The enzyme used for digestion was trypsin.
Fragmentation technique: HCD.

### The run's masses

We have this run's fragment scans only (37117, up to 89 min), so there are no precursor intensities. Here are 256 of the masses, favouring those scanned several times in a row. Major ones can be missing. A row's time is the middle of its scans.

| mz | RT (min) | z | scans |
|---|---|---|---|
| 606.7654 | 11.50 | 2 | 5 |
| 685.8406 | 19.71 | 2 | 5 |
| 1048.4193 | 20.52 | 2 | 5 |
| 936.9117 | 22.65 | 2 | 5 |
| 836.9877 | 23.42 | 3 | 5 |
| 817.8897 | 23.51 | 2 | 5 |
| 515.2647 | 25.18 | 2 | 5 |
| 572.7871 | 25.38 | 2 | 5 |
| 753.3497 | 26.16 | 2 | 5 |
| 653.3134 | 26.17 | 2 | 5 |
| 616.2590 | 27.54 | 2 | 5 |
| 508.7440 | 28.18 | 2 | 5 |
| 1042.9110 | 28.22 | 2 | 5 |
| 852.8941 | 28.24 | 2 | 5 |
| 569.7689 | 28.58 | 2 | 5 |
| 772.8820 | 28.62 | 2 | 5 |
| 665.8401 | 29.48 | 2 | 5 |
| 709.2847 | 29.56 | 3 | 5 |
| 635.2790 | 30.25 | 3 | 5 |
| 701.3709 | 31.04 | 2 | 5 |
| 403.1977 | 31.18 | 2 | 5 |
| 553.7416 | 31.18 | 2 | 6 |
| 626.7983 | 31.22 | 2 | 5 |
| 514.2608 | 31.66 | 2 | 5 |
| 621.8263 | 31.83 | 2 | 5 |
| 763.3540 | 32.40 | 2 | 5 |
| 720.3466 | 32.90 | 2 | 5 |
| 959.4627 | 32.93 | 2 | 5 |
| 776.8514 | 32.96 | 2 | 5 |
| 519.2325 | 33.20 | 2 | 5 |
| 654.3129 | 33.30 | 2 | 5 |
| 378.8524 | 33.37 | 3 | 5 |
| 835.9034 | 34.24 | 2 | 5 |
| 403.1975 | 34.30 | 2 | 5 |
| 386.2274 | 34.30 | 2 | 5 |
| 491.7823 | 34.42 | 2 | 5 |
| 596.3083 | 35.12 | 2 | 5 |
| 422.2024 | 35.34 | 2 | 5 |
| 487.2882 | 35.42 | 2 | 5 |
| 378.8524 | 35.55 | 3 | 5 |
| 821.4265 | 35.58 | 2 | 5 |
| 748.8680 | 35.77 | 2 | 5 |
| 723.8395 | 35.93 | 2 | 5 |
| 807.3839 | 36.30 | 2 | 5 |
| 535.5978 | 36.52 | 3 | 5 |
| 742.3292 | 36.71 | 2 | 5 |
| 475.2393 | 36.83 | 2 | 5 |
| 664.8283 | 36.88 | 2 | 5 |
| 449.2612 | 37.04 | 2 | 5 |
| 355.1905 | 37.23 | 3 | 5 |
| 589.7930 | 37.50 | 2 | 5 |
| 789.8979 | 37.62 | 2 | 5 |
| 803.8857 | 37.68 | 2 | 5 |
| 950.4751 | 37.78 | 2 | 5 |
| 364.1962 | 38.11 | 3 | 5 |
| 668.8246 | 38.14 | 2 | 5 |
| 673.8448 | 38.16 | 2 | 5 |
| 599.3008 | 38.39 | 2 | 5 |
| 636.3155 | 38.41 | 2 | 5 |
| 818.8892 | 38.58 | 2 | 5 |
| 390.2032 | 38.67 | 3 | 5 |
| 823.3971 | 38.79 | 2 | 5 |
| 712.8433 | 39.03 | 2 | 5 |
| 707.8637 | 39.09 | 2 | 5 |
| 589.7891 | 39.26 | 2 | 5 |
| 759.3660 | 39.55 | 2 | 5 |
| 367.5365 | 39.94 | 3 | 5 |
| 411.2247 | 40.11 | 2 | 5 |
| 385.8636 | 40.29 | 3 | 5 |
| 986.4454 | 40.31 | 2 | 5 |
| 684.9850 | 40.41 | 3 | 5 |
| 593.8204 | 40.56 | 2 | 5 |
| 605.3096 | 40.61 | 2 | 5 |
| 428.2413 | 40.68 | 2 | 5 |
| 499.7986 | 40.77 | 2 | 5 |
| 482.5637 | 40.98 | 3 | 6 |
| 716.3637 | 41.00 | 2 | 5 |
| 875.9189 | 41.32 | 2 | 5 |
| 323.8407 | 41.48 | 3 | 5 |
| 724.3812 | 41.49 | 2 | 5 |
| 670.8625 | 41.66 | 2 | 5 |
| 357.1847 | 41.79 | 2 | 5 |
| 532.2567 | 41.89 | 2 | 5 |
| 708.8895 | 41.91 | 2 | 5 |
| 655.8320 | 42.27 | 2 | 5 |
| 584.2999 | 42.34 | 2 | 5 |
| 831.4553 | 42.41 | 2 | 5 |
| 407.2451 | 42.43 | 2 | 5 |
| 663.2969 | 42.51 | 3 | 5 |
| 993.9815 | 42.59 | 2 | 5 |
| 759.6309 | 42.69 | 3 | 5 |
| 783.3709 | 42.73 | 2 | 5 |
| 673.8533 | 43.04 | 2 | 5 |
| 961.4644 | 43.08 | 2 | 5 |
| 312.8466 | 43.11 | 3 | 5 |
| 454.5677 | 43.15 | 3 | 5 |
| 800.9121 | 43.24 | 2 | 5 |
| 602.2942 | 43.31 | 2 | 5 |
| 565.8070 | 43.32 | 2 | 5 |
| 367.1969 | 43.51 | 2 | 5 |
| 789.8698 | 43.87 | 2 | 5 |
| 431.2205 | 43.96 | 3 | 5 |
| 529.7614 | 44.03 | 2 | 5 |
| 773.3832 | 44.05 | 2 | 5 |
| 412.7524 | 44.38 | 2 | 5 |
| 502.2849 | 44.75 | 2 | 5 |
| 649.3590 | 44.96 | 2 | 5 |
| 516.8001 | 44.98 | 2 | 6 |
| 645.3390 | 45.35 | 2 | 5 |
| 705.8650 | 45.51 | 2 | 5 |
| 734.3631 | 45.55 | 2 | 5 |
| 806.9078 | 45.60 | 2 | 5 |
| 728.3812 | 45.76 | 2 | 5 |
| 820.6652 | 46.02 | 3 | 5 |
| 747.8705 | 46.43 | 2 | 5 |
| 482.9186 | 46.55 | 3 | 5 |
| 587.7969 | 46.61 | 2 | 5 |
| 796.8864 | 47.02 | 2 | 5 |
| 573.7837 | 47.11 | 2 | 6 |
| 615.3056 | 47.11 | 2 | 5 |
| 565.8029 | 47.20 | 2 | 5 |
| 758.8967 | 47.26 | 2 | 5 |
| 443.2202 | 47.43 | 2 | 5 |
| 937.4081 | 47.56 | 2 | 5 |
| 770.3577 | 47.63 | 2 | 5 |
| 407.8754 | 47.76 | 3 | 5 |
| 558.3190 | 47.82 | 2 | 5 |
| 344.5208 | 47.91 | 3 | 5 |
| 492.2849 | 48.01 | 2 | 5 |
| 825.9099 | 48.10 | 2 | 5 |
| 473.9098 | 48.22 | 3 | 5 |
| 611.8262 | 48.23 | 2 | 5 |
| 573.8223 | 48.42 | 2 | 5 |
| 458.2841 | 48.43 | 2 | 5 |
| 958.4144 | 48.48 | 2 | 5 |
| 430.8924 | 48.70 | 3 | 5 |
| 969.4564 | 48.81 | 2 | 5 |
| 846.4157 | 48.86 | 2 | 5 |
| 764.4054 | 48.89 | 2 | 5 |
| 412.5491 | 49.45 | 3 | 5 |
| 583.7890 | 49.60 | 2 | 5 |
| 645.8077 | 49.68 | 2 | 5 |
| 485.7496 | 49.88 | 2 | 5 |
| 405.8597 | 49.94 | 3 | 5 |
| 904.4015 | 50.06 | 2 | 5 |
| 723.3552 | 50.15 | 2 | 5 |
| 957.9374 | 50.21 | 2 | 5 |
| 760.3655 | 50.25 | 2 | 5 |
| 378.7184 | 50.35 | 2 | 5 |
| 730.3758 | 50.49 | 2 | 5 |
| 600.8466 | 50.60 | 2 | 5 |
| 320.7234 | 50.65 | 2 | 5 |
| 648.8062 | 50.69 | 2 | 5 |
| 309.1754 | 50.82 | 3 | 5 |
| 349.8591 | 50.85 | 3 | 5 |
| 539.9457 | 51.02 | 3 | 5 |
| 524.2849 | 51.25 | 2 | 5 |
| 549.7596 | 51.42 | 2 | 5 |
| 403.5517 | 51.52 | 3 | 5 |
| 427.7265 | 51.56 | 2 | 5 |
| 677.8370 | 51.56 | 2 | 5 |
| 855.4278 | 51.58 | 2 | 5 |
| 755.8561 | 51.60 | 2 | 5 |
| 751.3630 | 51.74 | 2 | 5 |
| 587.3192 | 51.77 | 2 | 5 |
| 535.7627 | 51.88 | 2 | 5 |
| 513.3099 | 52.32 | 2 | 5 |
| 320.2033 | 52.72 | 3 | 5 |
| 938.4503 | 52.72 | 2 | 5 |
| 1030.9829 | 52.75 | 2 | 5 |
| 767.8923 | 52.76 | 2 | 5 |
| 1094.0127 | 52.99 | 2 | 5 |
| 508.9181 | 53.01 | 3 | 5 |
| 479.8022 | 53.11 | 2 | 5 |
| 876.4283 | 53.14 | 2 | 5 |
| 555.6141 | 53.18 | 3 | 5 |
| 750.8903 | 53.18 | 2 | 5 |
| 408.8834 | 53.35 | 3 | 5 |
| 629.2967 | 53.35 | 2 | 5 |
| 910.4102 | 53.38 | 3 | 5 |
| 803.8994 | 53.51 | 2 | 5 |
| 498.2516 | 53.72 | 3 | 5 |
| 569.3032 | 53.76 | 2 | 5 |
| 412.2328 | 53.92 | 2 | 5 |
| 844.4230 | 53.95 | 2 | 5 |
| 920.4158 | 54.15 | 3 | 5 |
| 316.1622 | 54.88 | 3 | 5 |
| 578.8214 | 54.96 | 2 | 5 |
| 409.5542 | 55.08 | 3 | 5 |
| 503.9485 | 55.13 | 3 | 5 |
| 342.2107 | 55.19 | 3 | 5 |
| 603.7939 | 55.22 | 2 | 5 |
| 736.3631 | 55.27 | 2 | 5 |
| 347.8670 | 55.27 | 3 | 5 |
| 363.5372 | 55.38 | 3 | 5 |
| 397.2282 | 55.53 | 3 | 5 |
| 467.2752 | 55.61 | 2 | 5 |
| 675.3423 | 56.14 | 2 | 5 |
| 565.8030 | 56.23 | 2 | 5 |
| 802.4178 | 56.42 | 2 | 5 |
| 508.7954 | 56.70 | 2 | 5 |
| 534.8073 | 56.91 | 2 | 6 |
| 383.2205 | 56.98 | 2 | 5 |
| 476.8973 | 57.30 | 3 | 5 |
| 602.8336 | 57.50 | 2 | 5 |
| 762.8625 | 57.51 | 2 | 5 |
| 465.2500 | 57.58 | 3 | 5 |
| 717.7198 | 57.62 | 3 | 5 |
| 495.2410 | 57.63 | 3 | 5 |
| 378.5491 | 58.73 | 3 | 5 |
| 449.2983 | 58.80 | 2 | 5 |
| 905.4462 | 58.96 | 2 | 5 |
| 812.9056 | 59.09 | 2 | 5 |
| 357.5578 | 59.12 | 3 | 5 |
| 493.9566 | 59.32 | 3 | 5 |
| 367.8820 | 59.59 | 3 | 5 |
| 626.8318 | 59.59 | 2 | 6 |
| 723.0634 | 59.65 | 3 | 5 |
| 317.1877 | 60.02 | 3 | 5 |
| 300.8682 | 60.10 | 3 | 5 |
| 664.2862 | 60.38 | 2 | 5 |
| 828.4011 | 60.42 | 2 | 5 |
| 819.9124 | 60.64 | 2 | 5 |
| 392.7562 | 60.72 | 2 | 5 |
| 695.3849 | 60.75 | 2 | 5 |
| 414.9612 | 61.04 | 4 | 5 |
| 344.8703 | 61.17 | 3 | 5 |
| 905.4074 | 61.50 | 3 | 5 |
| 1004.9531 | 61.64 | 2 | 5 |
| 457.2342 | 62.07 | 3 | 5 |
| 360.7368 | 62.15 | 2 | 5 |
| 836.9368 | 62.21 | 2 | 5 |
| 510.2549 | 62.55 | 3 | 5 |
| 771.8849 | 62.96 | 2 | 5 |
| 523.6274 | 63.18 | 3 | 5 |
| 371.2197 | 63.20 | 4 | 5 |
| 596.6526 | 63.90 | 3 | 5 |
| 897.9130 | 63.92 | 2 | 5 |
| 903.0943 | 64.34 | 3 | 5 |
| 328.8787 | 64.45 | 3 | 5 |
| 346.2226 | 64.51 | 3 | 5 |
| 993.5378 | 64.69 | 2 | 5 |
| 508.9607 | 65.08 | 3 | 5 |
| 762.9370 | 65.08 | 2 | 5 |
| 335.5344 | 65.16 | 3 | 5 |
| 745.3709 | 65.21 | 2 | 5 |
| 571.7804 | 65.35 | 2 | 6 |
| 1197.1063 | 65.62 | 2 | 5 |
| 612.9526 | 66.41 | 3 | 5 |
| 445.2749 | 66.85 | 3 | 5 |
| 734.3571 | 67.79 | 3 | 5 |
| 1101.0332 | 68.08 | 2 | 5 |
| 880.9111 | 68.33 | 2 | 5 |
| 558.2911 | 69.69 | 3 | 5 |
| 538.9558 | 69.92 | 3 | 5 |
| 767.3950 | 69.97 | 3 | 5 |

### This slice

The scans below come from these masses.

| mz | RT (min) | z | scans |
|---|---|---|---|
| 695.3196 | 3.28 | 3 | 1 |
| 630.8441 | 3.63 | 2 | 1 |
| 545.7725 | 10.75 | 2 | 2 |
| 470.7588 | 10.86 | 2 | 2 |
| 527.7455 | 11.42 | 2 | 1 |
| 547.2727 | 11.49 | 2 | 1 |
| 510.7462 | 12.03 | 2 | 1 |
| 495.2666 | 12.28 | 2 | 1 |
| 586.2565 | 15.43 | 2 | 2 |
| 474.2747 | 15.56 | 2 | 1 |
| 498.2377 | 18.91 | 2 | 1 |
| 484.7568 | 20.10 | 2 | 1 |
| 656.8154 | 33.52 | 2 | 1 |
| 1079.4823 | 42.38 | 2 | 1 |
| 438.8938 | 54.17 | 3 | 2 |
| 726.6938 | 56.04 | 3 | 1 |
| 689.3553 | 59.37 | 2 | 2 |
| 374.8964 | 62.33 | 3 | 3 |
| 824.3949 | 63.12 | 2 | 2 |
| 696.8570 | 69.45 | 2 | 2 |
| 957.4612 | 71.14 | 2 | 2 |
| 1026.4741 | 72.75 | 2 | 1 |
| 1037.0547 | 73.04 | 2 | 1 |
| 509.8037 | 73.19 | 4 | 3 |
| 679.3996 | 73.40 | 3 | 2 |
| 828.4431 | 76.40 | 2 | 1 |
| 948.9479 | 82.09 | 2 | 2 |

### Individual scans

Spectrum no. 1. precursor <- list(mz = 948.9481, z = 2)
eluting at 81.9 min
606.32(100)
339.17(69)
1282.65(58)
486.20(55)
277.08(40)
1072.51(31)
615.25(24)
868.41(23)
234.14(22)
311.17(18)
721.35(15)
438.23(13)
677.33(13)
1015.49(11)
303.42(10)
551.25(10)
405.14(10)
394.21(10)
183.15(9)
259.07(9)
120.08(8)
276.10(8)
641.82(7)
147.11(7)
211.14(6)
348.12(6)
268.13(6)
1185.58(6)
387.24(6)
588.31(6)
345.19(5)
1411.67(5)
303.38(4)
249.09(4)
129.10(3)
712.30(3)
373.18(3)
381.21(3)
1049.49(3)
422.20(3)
First choice: (-17.03)-QVGAM(+15.99)EPLGFFDPAGFSK, probability 0.99
Fragment assignments: {"Imm-F": 120.08, "y1-H2O+": 129.10, "y1+": 147.11, "int PL-CO": 183.15, "int PL": 211.14, "y2+": 234.14, "int M(+15.99)E-CO": 249.09, "int M(+15.99)E-H2O": 259.07, "b3+": 268.13, "int GAM(+15.99)": 276.10, "int M(+15.99)E": 277.08, "a4+": 311.17, "b4+": 339.17, "int AM(+15.99)E": 348.12, "int PAGF": 373.18, "y3+": 381.21, "int GAM(+15.99)E": 405.14, "b5-CH4SO+": 422.20, "y4+": 438.23, "b5+": 486.20, "b6-CH4SO+": 551.25, "y6-H2O+": 588.31, "y6+": 606.32, "b6+": 615.25, "y12++": 641.82, "int PLGFFD": 677.33, "b7+": 712.30, "y7+": 721.35, "y8+": 868.41, "y9+": 1015.49, "y10+": 1072.51, "y12+": 1282.65, "y13+": 1411.67}

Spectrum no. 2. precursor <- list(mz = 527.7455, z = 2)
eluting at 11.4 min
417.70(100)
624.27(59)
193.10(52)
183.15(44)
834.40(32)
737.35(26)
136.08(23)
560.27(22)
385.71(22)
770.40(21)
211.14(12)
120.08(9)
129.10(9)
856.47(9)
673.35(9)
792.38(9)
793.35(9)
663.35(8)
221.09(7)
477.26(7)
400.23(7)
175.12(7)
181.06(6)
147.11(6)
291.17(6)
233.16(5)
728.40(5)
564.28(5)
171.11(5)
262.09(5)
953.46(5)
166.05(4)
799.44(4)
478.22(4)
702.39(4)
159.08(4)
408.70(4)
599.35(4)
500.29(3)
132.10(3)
First choice: GYPIGM(+15.99)ESGK, probability 0.99
Fragment assignments: {"y1-H2O+": 129.10, "Imm-Y": 136.08, "y1+": 147.11, "int IG": 171.11, "int PI-CO": 183.15, "a2+": 193.10, "int PI": 211.14, "b2+": 221.09, "y3+": 291.17, "y8-CH4SO++": 385.71, "y8-H2O++": 408.70, "y8++": 417.70, "y6-CH4SO+": 560.27, "y6+": 624.27, "y7-CH4SO+": 673.35, "y7+": 737.35, "y8-CH4SO+": 770.40, "y8+": 834.40}

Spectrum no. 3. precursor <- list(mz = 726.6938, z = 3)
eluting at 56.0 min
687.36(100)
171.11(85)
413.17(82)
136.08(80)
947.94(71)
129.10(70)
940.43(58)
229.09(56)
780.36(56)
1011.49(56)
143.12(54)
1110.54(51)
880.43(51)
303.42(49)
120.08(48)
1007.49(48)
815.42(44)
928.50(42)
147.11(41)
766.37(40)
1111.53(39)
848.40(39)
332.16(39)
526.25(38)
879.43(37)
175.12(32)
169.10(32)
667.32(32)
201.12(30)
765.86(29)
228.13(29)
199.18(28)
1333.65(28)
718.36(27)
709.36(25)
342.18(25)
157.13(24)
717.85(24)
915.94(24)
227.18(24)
First choice: VALSNM(+15.99)NVVEEKDAEDASLK, probability 0.90
Fragment assignments: {"y1-H2O+": 129.10, "a2+": 143.12, "y1+": 147.11, "b2+": 171.11, "y4-NH3++": 201.12, "y8+": 848.40, "y17-CH4SO++": 915.94, "y17++": 947.94, "y12+": 1333.65}

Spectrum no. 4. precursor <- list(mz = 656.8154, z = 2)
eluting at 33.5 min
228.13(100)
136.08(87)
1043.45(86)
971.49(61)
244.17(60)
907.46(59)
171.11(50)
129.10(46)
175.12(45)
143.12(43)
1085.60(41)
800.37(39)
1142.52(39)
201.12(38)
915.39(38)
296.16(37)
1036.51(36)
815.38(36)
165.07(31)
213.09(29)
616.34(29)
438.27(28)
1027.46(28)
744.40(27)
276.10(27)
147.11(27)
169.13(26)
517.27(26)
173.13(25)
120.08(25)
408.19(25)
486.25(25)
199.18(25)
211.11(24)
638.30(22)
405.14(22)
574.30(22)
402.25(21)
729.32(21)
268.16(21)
First choice: AVVGADANYYNR, probability 0.99
Fragment assignments: {"Imm-Y": 136.08, "a2+": 143.12, "b2+": 171.11, "y1+": 175.12, "int VGA": 228.13, "y5+": 729.32, "y6+": 800.37, "y7+": 915.39, "y9+": 1043.45, "y10+": 1142.52}

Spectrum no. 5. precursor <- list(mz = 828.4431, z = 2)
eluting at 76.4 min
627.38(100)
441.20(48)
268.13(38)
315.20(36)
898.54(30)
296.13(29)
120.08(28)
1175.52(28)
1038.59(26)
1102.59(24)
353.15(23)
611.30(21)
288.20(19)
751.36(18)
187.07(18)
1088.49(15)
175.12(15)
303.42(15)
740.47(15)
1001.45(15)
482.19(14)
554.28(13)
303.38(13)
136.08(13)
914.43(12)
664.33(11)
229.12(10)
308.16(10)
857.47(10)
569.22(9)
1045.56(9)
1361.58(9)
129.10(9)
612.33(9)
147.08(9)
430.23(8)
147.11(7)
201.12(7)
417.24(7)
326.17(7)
First choice: (-17.03)-QTIDLGM(+15.99)GTIPLEIR, probability 0.90
Fragment assignments: {"y1+": 175.12, "int ID-CO": 201.12, "int ID": 229.12, "y2+": 288.20, "b3-H2O+": 308.16, "b3+": 326.17, "y3+": 417.24, "b4+": 441.20, "b5+": 554.28, "b6+": 611.30, "y5+": 627.38, "y6+": 740.47, "b8-CH4SO+": 751.36, "y10-CH4SO+": 1038.59, "y9+": 1045.56, "y10+": 1102.59}

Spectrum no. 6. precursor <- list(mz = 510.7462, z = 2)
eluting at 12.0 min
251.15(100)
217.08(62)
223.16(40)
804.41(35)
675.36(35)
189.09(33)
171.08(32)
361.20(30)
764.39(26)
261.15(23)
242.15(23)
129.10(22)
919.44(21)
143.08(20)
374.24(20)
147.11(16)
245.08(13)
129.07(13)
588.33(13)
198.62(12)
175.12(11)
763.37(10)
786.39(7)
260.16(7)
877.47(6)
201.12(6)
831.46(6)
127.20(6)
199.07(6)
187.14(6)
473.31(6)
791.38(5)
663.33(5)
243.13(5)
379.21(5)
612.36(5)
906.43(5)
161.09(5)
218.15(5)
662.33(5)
First choice: TDESDVLNK, probability 0.99
Fragment assignments: {"y1-H2O+": 129.10, "y1+": 147.11, "a2+": 189.09, "b2-H2O+": 199.07, "b2+": 217.08, "y2+": 261.15, "y3+": 374.24, "y4+": 473.31, "y5+": 588.33, "y6+": 675.36, "y7-H2O+": 786.39, "y7+": 804.41, "y8+": 919.44}

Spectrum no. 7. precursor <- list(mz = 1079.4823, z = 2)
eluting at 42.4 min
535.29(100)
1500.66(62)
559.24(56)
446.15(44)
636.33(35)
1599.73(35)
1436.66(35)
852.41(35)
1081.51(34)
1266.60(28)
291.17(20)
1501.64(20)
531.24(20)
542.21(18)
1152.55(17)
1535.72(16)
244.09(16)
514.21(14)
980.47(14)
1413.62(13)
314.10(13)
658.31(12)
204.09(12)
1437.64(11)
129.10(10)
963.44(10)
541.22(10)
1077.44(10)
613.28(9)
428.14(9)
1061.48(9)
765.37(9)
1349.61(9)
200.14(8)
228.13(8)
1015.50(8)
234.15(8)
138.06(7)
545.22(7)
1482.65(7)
First choice: DSENIVSM(+15.99)NATQSETPFGSK, probability 0.99
Fragment assignments: {"y1-H2O+": 129.10, "int NI-CO": 200.14, "int NI": 228.13, "y2+": 234.15, "int EN": 244.09, "y3+": 291.17, "b3-H2O+": 314.10, "b4-H2O+": 428.14, "b4+": 446.15, "a5+": 531.24, "y5+": 535.29, "b5-H2O+": 541.22, "b5-NH3+": 542.21, "b5+": 559.24, "y6+": 636.33, "b6+": 658.31, "y7+": 765.37, "y8+": 852.41, "y9-NH3+": 963.44, "y9+": 980.47, "b10+": 1077.44, "y10+": 1081.51, "y11+": 1152.55, "y12+": 1266.60, "y13+": 1413.62, "y14-CH4SO+": 1436.66, "y14-H2O+": 1482.65, "y14+": 1500.66, "y15-CH4SO+": 1535.72, "y15+": 1599.73}

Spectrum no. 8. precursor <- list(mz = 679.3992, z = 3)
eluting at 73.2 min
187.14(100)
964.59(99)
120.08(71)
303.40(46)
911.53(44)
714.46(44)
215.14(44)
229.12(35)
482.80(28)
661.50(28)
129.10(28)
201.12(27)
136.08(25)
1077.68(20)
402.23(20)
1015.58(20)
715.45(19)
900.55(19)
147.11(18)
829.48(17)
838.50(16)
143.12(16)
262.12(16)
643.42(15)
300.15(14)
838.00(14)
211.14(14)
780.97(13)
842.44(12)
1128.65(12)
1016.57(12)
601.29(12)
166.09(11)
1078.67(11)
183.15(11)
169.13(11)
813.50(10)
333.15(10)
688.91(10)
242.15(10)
First choice: TLFNALDAILPPERPIKK, probability 0.90
Fragment assignments: {"Imm-F": 120.08, "y1-H2O+": 129.10, "y1+": 147.11, "int LP-CO": 183.15, "a2+": 187.14, "int LD-CO": 201.12, "int LP": 211.14, "b2+": 215.14, "int LD": 229.12, "int FN": 262.12, "int ALD": 300.15, "int FNA": 333.15, "y8++": 482.80, "y12++": 688.91, "y14++": 780.97, "y15-NH3++": 829.48, "y15++": 838.00, "y15++ M+1": 838.50, "y16++": 911.53, "y8+": 964.59, "y9+": 1077.68}

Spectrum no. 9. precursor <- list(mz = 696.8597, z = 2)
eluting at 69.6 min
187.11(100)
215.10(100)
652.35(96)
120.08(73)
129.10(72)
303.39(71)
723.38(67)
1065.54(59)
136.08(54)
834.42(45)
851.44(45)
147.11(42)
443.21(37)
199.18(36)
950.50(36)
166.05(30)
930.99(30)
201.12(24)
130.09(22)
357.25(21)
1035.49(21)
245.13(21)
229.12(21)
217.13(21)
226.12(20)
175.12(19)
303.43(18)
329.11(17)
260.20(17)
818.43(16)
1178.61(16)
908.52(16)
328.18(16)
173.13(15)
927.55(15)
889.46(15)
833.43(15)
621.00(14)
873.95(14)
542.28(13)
First choice: DVLDVQAPFGGFK, probability 0.99
Fragment assignments: {"Imm-F": 120.08, "y1-H2O+": 129.10, "y1-NH3+": 130.09, "y1+": 147.11, "a2+": 187.11, "int LD-CO": 201.12, "b2+": 215.10, "int PF-CO": 217.13, "int LD": 229.12, "int PF": 245.13, "b3+": 328.18, "b4+": 443.21, "b5+": 542.28, "y6+": 652.35, "y7+": 723.38, "y8-NH3+": 834.42, "y8+": 851.44, "y9+": 950.50, "y10+": 1065.54, "y11+": 1178.61}

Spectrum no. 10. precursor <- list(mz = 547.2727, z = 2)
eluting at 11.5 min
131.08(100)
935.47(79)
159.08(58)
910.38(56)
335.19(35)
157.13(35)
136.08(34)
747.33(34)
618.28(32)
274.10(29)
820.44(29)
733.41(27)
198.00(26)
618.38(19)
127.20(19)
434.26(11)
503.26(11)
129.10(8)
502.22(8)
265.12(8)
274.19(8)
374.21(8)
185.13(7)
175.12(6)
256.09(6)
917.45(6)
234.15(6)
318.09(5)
First choice: SADSDALVTSK, probability 0.99
Fragment assignments: {"y1-H2O+": 129.10, "a2+": 131.08, "int AL-CO": 157.13, "b2+": 159.08, "int AL": 185.13, "y2+": 234.15, "b3-H2O+": 256.09, "b3+": 274.10, "int DSD": 318.09, "y3+": 335.19, "y4+": 434.26, "y6+": 618.38, "y7+": 733.41, "y8+": 820.44, "y9-H2O+": 917.45, "y9+": 935.47}

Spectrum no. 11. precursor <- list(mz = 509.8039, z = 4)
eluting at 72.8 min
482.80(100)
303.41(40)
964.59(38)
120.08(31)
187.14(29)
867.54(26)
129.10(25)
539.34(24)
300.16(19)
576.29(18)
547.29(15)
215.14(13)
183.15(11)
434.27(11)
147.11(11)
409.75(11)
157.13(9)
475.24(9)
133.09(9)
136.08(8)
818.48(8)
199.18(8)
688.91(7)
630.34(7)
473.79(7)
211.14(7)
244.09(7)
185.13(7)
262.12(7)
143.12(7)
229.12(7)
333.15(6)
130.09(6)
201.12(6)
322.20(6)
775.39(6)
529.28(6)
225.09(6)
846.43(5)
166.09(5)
Same neutral mass as scan 8, at another charge and at about the same time. The peaks in common include that scan's b2+, y1+, y8+, y8++ and y12++.
First choice: TLFNALDAILPPERPIKK, probability 0.99
Fragment assignments: {"Imm-F": 120.08, "y1-H2O+": 129.10, "y1-NH3+": 130.09, "y1+": 147.11, "int AL-CO": 157.13, "int LP-CO": 183.15, "int AL": 185.13, "a2+": 187.14, "int LD-CO": 201.12, "int LP": 211.14, "b2+": 215.14, "int LD": 229.12, "int FN": 262.12, "int ALD": 300.16, "y8+++": 322.20, "int FNA": 333.15, "y7++": 434.27, "y8-H2O++": 473.79, "y8++": 482.80, "b5-H2O+": 529.28, "y9++": 539.34, "b5+": 547.29, "y12++": 688.91, "b7+": 775.39, "b8+": 846.43, "y7+": 867.54, "y8+": 964.59}

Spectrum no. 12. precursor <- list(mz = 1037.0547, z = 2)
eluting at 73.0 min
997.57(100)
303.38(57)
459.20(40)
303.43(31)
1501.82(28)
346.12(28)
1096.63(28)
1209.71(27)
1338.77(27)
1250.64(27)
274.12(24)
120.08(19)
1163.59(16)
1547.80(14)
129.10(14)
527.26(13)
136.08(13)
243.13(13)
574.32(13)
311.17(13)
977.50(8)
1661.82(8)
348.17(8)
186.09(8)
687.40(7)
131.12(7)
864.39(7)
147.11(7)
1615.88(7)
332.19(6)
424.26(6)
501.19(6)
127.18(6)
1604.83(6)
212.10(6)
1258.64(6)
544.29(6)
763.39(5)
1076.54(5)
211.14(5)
First choice: LC(+57.02)GQLYEIVPNVLLEQGK, probability 0.99
Fragment assignments: {"y1-H2O+": 129.10, "Imm-Y": 136.08, "y1+": 147.11, "int GQ": 186.09, "int PN": 212.10, "int EI": 243.13, "b2+": 274.12, "int VPN": 311.17, "y3+": 332.19, "int C(+57.02)GQ": 346.12, "int IVPN": 424.26, "b4+": 459.20, "y5+": 574.32, "y6+": 687.40, "b7+": 864.39, "y9+": 997.57, "b9+": 1076.54, "y10+": 1096.63, "y11+": 1209.71, "y12+": 1338.77, "y13+": 1501.82}

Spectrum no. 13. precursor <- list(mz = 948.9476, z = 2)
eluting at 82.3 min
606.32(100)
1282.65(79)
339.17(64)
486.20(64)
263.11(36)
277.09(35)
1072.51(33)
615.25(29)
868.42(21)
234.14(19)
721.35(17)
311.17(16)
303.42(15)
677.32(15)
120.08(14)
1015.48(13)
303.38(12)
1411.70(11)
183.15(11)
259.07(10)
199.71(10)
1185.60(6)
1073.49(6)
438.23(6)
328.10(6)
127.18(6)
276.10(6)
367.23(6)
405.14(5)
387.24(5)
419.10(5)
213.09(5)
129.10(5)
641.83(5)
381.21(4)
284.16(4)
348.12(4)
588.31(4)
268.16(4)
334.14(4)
The same precursor as scan 1 and at about the same time. Shared peaks include that scan's y6+, y7+, y8+, y9+, y10+, y12+, y12++ and y13+.
First choice: (-17.03)-QVGAM(+15.99)EPLGFFDPAGFSK, probability 0.99
Fragment assignments: {"Imm-F": 120.08, "y1-H2O+": 129.10, "int DP": 213.09, "y2+": 234.14, "int M(+15.99)E-H2O": 259.07, "int PLG": 268.16, "int GAM(+15.99)": 276.10, "int M(+15.99)E": 277.09, "a4+": 311.17, "b4+": 339.17, "int AM(+15.99)E": 348.12, "y3+": 381.21, "int GAM(+15.99)E": 405.14, "y4+": 438.23, "b5+": 486.20, "y6-H2O+": 588.31, "y6+": 606.32, "b6+": 615.25, "y12++": 641.83, "y7+": 721.35, "y8+": 868.42, "y9+": 1015.48, "y10+": 1072.51, "y11+": 1185.60, "y12+": 1282.65, "y13+": 1411.70}

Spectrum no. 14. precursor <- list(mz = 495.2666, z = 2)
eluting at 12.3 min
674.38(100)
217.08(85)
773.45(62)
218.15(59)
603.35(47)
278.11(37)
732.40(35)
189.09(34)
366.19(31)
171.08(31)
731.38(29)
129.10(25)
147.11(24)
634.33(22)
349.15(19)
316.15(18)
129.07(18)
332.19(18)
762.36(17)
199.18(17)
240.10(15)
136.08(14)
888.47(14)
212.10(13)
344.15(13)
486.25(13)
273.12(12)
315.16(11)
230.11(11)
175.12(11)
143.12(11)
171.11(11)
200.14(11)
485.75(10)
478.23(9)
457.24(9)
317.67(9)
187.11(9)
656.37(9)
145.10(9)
First choice: TDVASNALAK, probability 0.99
Fragment assignments: {"y1-H2O+": 129.10, "int VA-CO": 143.12, "y1+": 147.11, "int VA": 171.11, "a2+": 189.09, "y2-H2O+": 200.14, "b2+": 217.08, "y2+": 218.15, "int ASN": 273.12, "b3+": 316.15, "int ASNA": 344.15, "y6+": 603.35, "y7-H2O+": 656.37, "y7+": 674.38, "y8+": 773.45, "y9+": 888.47}

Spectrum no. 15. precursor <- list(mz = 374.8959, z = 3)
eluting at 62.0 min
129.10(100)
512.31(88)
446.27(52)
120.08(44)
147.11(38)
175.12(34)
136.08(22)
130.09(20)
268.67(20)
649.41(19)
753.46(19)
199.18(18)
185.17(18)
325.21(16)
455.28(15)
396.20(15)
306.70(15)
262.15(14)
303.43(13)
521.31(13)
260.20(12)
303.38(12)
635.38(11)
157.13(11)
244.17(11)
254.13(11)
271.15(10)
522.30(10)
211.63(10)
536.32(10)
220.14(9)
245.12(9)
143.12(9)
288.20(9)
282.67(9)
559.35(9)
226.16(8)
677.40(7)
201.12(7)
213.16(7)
First choice: VNRPPLALSR, probability 0.50 / VNRPPIALSR, probability 0.50
These differ only by I and L, which have the same mass.
Fragment assignments (first sequence): {"y1+": 175.12, "y2-NH3+": 245.12, "y2+": 262.15, "b5++": 282.67, "y4+": 446.27, "y8++": 455.28, "y9++": 512.31, "y5+": 559.35, "b6+": 677.40, "y7+": 753.46}

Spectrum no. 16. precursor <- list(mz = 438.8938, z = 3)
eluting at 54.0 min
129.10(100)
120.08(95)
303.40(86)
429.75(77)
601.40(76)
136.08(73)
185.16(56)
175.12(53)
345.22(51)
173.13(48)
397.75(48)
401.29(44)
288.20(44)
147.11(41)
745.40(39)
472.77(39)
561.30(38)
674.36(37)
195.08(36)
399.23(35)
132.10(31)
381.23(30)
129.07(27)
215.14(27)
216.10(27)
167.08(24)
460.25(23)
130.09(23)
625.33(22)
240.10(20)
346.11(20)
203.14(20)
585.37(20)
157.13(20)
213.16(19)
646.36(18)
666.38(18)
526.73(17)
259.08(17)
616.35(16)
First choice: ERLPEETDGLR, probability 0.99
Fragment assignments: {"y1+": 175.12, "y2+": 288.20, "y3+": 345.22, "b3-H2O+": 381.23, "b3+": 399.23, "y4+": 460.25, "y5+": 561.30, "b5+": 625.33}

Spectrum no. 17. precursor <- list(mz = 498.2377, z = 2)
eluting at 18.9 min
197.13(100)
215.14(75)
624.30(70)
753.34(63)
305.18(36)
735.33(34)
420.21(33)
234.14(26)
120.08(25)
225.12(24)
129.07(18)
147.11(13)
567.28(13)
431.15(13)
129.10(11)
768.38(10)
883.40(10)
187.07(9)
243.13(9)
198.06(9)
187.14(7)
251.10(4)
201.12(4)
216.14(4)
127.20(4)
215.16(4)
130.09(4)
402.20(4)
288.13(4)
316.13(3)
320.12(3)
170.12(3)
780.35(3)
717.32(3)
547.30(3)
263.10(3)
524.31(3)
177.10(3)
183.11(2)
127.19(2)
First choice: EIEGFDASK, probability 0.99
Fragment assignments: {"Imm-F": 120.08, "y1-H2O+": 129.10, "y1-NH3+": 130.09, "y1+": 147.11, "int EG": 187.07, "a2+": 215.14, "y2-H2O+": 216.14, "b2-H2O+": 225.12, "y2+": 234.14, "b2+": 243.13, "int FD": 263.10, "y3+": 305.18, "int GFD": 320.12, "y4-H2O+": 402.20, "y4+": 420.21, "y5+": 567.28, "y6+": 624.30, "y7-H2O+": 735.33, "y7+": 753.34}

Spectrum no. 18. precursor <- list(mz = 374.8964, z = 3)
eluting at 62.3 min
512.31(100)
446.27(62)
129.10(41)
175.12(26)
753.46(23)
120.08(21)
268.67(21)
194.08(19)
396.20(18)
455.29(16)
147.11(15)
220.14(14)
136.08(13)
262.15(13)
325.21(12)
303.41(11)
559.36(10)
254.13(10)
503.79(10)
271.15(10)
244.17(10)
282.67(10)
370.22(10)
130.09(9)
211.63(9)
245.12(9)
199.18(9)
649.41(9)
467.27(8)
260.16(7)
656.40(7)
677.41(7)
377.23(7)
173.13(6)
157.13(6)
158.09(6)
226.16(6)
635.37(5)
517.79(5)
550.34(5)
First choice: VNRPPLALSR, probability 0.50 / VNRPPIALSR, probability 0.50
These differ only by I and L, which have the same mass.
Fragment assignments (first sequence): {"y1-NH3+": 158.09, "y1+": 175.12, "y2-NH3+": 245.12, "y2+": 262.15, "int NR": 271.15, "b5++": 282.67, "b3+": 370.22, "y7++": 377.23, "y4+": 446.27, "y8++": 455.29, "b4+": 467.27, "y9-NH3++": 503.79, "y9++": 512.31, "y5+": 559.36, "y6+": 656.40, "b6+": 677.41, "y7+": 753.46}

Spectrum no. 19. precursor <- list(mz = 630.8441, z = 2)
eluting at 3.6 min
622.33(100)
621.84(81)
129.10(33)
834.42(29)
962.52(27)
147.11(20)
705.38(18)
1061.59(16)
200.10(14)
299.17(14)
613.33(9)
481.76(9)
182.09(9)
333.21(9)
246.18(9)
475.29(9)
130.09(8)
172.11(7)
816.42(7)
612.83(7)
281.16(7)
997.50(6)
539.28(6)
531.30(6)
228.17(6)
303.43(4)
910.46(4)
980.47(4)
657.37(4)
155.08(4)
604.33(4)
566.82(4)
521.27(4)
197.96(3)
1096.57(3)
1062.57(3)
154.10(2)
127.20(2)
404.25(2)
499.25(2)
First choice: QAVKETEAASVK, probability 0.99
Fragment assignments: {"y1-H2O+": 129.10, "y1-NH3+": 130.09, "y1+": 147.11, "a2+": 172.11, "b2-H2O+": 182.09, "b2+": 200.10, "y2-H2O+": 228.17, "y2+": 246.18, "b3-H2O+": 281.16, "b3+": 299.17, "y3+": 333.21, "y4+": 404.25, "y5+": 475.29, "y9++": 481.76, "b10-H2O++": 499.25, "y10++": 531.30, "b5-NH3+": 539.28, "y11++": 566.82, "y6+": 604.33, "prec-H2O++": 621.84, "prec-NH3++": 622.33, "y7+": 705.38, "y8-H2O+": 816.42, "y8+": 834.42, "b9-H2O+": 910.46, "y9+": 962.52, "b10-H2O+": 997.50, "y10+": 1061.59, "b11-H2O+": 1096.57}

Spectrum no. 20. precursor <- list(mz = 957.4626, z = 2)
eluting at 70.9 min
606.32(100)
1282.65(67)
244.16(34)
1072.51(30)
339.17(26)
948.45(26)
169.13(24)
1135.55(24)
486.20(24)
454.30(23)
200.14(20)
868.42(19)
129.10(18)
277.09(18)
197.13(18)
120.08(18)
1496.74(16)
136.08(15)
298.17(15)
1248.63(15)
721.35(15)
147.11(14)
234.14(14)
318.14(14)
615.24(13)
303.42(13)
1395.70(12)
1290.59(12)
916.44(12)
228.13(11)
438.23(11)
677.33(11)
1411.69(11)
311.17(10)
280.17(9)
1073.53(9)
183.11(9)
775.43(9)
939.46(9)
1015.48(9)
Compared with scan 1, the neutral mass is about 17.03 Da heavier. The peaks in common include that scan's y2+, y4+, y6+, y7+, y8+, y10+, y12+ and y13+.
First choice: QVGAM(+15.99)EPLGFFDPAGFSK, probability 0.99
Fragment assignments: {"Imm-F": 120.08, "y1-H2O+": 129.10, "y1+": 147.11, "a2+": 200.14, "b2+": 228.13, "y2+": 234.14, "int M(+15.99)E": 277.09, "b4-NH3+": 339.17, "y4+": 438.23, "b5-NH3+": 486.20, "y6+": 606.32, "b6-NH3+": 615.24, "int PLGFFD": 677.33, "y7+": 721.35, "y8+": 868.42, "prec-H2O++": 948.45, "y10+": 1072.51, "y12+": 1282.65, "b12-H2O+": 1290.59, "y13+": 1411.69}

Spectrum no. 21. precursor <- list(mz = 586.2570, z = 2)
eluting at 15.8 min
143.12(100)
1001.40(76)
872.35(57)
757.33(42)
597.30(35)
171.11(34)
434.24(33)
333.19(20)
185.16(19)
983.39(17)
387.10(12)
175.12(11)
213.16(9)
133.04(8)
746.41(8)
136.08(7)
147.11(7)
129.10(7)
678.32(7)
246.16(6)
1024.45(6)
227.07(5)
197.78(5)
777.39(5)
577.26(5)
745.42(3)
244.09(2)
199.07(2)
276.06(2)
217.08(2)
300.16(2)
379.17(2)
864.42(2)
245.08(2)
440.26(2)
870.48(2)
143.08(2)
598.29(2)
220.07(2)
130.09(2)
First choice: GIEDC(+57.02)YTSAR, probability 0.99
Fragment assignments: {"Imm-C(cam)": 133.04, "Imm-Y": 136.08, "a2+": 143.12, "b2+": 171.11, "y1+": 175.12, "int ED-CO": 217.08, "int ED-H2O": 227.07, "int ED": 245.08, "y2+": 246.16, "int DC(+57.02)": 276.06, "b3+": 300.16, "y3+": 333.19, "y6++": 379.17, "y4+": 434.24, "y5+": 597.30, "y6+": 757.33, "y7+": 872.35, "y8-H2O+": 983.39, "y8+": 1001.40}

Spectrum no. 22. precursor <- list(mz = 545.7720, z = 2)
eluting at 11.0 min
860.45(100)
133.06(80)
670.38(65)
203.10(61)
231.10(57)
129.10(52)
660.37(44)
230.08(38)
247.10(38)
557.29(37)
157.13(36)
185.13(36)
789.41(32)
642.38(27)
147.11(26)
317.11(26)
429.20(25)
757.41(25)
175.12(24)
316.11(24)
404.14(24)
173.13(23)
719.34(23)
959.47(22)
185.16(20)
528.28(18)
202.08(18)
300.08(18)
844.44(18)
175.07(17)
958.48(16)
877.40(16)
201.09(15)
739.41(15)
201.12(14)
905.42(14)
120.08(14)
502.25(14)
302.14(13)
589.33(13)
First choice: TEAEAETLAR, probability 0.99
Fragment assignments: {"y1+": 175.12, "a2+": 203.10, "b2+": 231.10, "b3+": 302.14, "y5+": 589.33, "y6+": 660.37, "y7+": 789.41, "y8+": 860.45}

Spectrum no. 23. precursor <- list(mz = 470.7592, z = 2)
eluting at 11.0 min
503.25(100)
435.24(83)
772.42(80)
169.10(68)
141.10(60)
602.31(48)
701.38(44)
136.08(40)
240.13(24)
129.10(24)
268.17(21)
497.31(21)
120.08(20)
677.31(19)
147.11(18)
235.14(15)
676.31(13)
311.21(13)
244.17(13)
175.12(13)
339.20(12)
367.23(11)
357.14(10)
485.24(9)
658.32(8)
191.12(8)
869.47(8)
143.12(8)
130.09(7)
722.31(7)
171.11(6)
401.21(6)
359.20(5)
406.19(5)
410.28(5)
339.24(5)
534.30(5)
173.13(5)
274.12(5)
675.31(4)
First choice: APAVVPSGDK, probability 0.99
Fragment assignments: {"y1-H2O+": 129.10, "y1-NH3+": 130.09, "a2+": 141.10, "int AV-CO": 143.12, "y1+": 147.11, "b2+": 169.10, "int AV": 171.11, "b3+": 240.13, "int PAV": 268.17, "a4+": 311.21, "b4+": 339.20, "int PSGD": 357.14, "int PAVV": 367.23, "y4+": 406.19, "y9++": 435.24, "y5-H2O+": 485.24, "y5+": 503.25, "y6+": 602.31, "y7+": 701.38, "y8+": 772.42, "y9+": 869.47}

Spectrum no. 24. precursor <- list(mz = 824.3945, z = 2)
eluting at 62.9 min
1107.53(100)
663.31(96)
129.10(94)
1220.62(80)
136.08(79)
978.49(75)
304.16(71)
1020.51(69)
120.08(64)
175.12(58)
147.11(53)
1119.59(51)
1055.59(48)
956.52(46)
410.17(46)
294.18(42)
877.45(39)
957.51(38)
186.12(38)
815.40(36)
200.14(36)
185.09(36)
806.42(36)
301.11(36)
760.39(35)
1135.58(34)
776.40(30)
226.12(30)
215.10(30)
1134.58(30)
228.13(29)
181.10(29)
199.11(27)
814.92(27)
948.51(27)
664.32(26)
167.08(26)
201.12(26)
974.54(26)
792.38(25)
First choice: DGPSALETTLPFDER, probability 0.99
Fragment assignments: {"Imm-F": 120.08, "y1+": 175.12, "y2+": 304.16, "b5-H2O+": 410.17, "y5+": 663.31, "y7+": 877.45, "y8+": 978.49, "y9+": 1107.53, "y10+": 1220.62}

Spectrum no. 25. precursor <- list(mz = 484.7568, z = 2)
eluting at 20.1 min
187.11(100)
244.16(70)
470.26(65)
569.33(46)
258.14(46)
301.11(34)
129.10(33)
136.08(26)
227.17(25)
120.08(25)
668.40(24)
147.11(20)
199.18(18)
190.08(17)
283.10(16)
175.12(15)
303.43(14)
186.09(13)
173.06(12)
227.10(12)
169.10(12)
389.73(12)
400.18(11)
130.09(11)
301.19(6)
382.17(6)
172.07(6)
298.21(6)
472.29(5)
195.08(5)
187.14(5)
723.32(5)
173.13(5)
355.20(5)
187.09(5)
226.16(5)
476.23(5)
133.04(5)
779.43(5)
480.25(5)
First choice: DGQVDLPPK, probability 0.45 / DQGVDLPPK, probability 0.15 / something else, probability 0.40
The order of two neighbouring residues is in doubt.
Fragment assignments (first sequence): {"y1-H2O+": 129.10, "y1-NH3+": 130.09, "y1+": 147.11, "b2+": 173.06, "y2-H2O+": 226.16, "y2+": 244.16, "b3-H2O+": 283.10, "b3+": 301.11, "b4-H2O+": 382.17, "y7-H2O++": 389.73, "b4+": 400.18, "y5+": 569.33, "y6+": 668.40, "y7-NH3+": 779.43}

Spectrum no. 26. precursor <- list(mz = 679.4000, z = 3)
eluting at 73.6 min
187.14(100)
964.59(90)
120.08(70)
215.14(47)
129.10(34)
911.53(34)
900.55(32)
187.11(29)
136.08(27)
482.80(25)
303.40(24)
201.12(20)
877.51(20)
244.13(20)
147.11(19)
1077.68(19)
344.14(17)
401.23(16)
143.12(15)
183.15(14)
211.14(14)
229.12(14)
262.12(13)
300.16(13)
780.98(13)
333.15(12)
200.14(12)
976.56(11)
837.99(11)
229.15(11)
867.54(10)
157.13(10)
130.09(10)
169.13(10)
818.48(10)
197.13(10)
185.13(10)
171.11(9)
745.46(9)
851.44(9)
The same precursor as scan 8 and at about the same time. Shared peaks include that scan's b2+, y1+, y8+, y8++, y9+, y14++, y15++ and y16++.
First choice: TLFNALDAILPPERPIKK, probability 0.90
Fragment assignments: {"Imm-F": 120.08, "y1-H2O+": 129.10, "y1-NH3+": 130.09, "y1+": 147.11, "int AL-CO": 157.13, "int LP-CO": 183.15, "int AL": 185.13, "a2+": 187.14, "b2-H2O+": 197.13, "int LD-CO": 201.12, "int LP": 211.14, "b2+": 215.14, "int LD": 229.12, "int FN": 262.12, "int ALD": 300.16, "int FNA": 333.15, "y8++": 482.80, "y13++": 745.46, "y14++": 780.98, "y15++": 837.99, "y7+": 867.54, "y16++": 911.53, "y8+": 964.59, "y9+": 1077.68}

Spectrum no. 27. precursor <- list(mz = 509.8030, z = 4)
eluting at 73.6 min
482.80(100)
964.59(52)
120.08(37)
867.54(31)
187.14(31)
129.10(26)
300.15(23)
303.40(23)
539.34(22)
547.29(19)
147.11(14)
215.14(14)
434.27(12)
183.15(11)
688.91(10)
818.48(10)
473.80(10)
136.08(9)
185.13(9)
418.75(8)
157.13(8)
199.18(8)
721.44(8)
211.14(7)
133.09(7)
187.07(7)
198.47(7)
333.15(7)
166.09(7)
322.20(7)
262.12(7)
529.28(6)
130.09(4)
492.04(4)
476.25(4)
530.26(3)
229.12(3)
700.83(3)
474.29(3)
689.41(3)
The same precursor as scan 11. Recurring here: scan 11's y1+, y7+, y7++, y8+, y8++, y8+++, y9++ and y12++.
First choice: TLFNALDAILPPERPIKK, probability 0.90
Fragment assignments: {"Imm-F": 120.08, "y1-H2O+": 129.10, "y1-NH3+": 130.09, "y1+": 147.11, "int AL-CO": 157.13, "int LP-CO": 183.15, "int AL": 185.13, "int DA": 187.07, "a2+": 187.14, "int LP": 211.14, "b2+": 215.14, "int LD": 229.12, "int FN": 262.12, "int ALD": 300.15, "y8+++": 322.20, "int FNA": 333.15, "y7++": 434.27, "y8-H2O++": 473.80, "y8-NH3++": 474.29, "b4+": 476.25, "y8++": 482.80, "b5-H2O+": 529.28, "b5-NH3+": 530.26, "y9++": 539.34, "b5+": 547.29, "y12++": 688.91, "int PERPIK": 721.44, "y7+": 867.54, "y8+": 964.59}

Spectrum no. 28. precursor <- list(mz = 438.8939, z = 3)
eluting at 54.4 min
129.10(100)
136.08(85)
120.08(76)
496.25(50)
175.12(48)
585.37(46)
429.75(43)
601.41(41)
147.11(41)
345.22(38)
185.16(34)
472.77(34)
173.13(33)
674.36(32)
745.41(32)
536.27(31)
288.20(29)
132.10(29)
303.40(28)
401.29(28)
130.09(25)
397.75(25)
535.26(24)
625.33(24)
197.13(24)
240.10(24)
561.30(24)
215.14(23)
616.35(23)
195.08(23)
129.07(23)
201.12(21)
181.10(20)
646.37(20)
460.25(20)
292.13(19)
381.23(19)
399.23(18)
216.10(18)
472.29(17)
Same precursor as scan 16 and at about the same time. Shared peaks include scan 16's b3+, b5+, y1+, y2+, y3+, y4+ and y5+.
First choice: ERLPEETDGLR, probability 0.99
Fragment assignments: {"y1+": 175.12, "y2+": 288.20, "y3+": 345.22, "b3-H2O+": 381.23, "b3+": 399.23, "y4+": 460.25, "y5+": 561.30, "b5+": 625.33}

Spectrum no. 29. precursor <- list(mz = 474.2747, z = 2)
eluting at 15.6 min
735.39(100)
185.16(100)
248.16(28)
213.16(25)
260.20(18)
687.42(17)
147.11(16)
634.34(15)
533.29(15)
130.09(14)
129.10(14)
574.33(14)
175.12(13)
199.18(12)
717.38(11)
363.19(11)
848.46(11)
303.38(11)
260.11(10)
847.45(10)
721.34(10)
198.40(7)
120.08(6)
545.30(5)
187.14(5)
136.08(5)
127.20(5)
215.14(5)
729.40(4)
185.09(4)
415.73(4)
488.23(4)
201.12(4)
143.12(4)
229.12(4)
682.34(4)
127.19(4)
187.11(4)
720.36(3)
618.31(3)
First choice: VITTGIDTK, probability 0.99
Fragment assignments: {"y1-H2O+": 129.10, "y1-NH3+": 130.09, "y1+": 147.11, "a2+": 185.16, "int IT-CO": 187.14, "int ID-CO": 201.12, "b2+": 213.16, "int IT": 215.14, "int ID": 229.12, "y2+": 248.16, "y3+": 363.19, "y8-H2O++": 415.73, "y5+": 533.29, "y6+": 634.34, "y7+": 735.39, "y8+": 848.46}

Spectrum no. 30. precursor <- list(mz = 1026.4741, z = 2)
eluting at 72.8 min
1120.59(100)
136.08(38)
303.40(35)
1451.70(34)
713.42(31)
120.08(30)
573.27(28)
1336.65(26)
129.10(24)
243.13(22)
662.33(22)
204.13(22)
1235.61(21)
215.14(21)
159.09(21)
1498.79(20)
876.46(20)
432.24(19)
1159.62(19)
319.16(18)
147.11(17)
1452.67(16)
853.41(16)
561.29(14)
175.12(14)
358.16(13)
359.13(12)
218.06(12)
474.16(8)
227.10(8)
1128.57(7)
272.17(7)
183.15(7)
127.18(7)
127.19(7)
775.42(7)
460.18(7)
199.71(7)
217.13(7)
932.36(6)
First choice: LEDGWDTDPFTLTEIDGK, probability 0.99
Fragment assignments: {"Imm-F": 120.08, "y1-H2O+": 129.10, "y1+": 147.11, "Imm-W": 159.09, "y2+": 204.13, "a2+": 215.14, "b2+": 243.13, "y3+": 319.16, "b3+": 358.16, "int DGW": 359.13, "y4+": 432.24, "int GWDT": 460.18, "int DGWD": 474.16, "y5+": 561.29, "y6+": 662.33, "y7+": 775.42, "y8+": 876.46, "b8+": 932.36, "y10+": 1120.59, "y11+": 1235.61, "y12+": 1336.65, "y13+": 1451.70}

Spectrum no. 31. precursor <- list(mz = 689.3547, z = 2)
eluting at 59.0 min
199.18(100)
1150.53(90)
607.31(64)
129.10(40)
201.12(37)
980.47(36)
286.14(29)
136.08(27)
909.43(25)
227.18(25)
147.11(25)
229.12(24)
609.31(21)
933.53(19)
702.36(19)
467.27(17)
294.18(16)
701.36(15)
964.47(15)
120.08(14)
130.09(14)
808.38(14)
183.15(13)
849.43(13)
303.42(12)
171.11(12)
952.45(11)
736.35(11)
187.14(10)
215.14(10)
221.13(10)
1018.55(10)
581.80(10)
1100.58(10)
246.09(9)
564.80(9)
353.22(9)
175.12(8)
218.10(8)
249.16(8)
First choice: IIGEDLEPSEFK at M+1, probability 0.90
Fragment assignments: {"Imm-F": 120.08, "y1-H2O+": 129.10, "y1-NH3+": 130.09, "y1+": 147.11, "int IG": 171.11, "a2+": 199.18, "b2+": 227.18, "y2+": 294.18, "y5+": 607.31, "y6+": 736.35, "y7+": 849.43, "y8+": 964.47, "y10+": 1150.53}
Further peaks fit a co-eluting peptide: LDGLATDVENGFK/2 at m/z 689.85, with b2+ 229.12, b3+ 286.14, y7+ 808.38, y8+ 909.43, y9+ 980.47

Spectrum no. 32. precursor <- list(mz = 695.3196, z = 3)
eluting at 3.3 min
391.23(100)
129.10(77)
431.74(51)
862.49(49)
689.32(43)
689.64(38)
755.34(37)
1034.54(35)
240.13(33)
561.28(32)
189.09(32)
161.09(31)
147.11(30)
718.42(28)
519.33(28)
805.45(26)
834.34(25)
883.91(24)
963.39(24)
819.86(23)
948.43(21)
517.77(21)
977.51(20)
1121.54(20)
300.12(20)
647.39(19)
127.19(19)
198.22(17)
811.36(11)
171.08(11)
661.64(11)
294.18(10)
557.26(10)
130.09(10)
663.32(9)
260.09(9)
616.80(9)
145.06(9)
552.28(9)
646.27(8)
First choice: TSEKEGSDESGDGSAQKPFK, probability 0.99
Fragment assignments: {"y1-H2O+": 129.10, "y1-NH3+": 130.09, "int GS": 145.06, "y1+": 147.11, "a2+": 161.09, "b2-H2O+": 171.08, "b2+": 189.09, "int GSD": 260.09, "y2+": 294.18, "b3-H2O+": 300.12, "y3+": 391.23, "y8++": 431.74, "y10++": 517.77, "y4+": 519.33, "y11-H2O++": 552.28, "b5-H2O+": 557.26, "y11++": 561.28, "y12-H2O++": 616.80, "y5+": 647.39, "y19+++": 661.64, "prec-H2O+++": 689.32, "prec-NH3+++": 689.64, "y6+": 718.42, "y15++": 755.34, "y7+": 805.45, "y16-NH3++": 811.36, "y16++": 819.86, "b8+": 834.34, "y8+": 862.49, "y17++": 883.91, "y18++": 948.43, "b9+": 963.39, "y9+": 977.51, "y10+": 1034.54, "y11+": 1121.54}

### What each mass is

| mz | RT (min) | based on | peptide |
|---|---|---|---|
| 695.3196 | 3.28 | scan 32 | TSEKEGSDESGDGSAQKPFK |
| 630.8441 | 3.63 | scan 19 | QAVKETEAASVK |
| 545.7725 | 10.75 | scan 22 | TEAEAETLAR |
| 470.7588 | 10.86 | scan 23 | APAVVPSGDK |
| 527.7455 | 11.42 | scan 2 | GYPIGM(+15.99)ESGK |
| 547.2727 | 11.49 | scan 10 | SADSDALVTSK |
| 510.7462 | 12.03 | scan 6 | TDESDVLNK |
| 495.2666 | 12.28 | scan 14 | TDVASNALAK |
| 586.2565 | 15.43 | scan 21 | GIEDC(+57.02)YTSAR |
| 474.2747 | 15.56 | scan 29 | VITTGIDTK |
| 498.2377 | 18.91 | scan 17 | EIEGFDASK |
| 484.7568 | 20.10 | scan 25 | DGQVDLPPK (only a guess) |
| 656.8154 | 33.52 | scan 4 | AVVGADANYYNR |
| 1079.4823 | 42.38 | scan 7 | DSENIVSM(+15.99)NATQSETPFGSK |
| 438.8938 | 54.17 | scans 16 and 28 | ERLPEETDGLR |
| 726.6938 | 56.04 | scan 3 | VALSNM(+15.99)NVVEEKDAEDASLK |
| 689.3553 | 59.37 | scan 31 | IIGEDLEPSEFK at M+1 |
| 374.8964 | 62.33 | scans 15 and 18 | VNRPPLALSR (I or L uncertain) |
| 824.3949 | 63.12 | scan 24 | DGPSALETTLPFDER |
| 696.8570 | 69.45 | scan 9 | DVLDVQAPFGGFK |
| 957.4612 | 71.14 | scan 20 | QVGAM(+15.99)EPLGFFDPAGFSK |
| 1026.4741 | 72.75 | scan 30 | LEDGWDTDPFTLTEIDGK |
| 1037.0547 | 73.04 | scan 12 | LC(+57.02)GQLYEIVPNVLLEQGK |
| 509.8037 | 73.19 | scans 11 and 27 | TLFNALDAILPPERPIKK |
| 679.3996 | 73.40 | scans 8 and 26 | TLFNALDAILPPERPIKK |
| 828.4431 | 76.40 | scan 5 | (-17.03)-QTIDLGM(+15.99)GTIPLEIR |
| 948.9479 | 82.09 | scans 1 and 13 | (-17.03)-QVGAM(+15.99)EPLGFFDPAGFSK |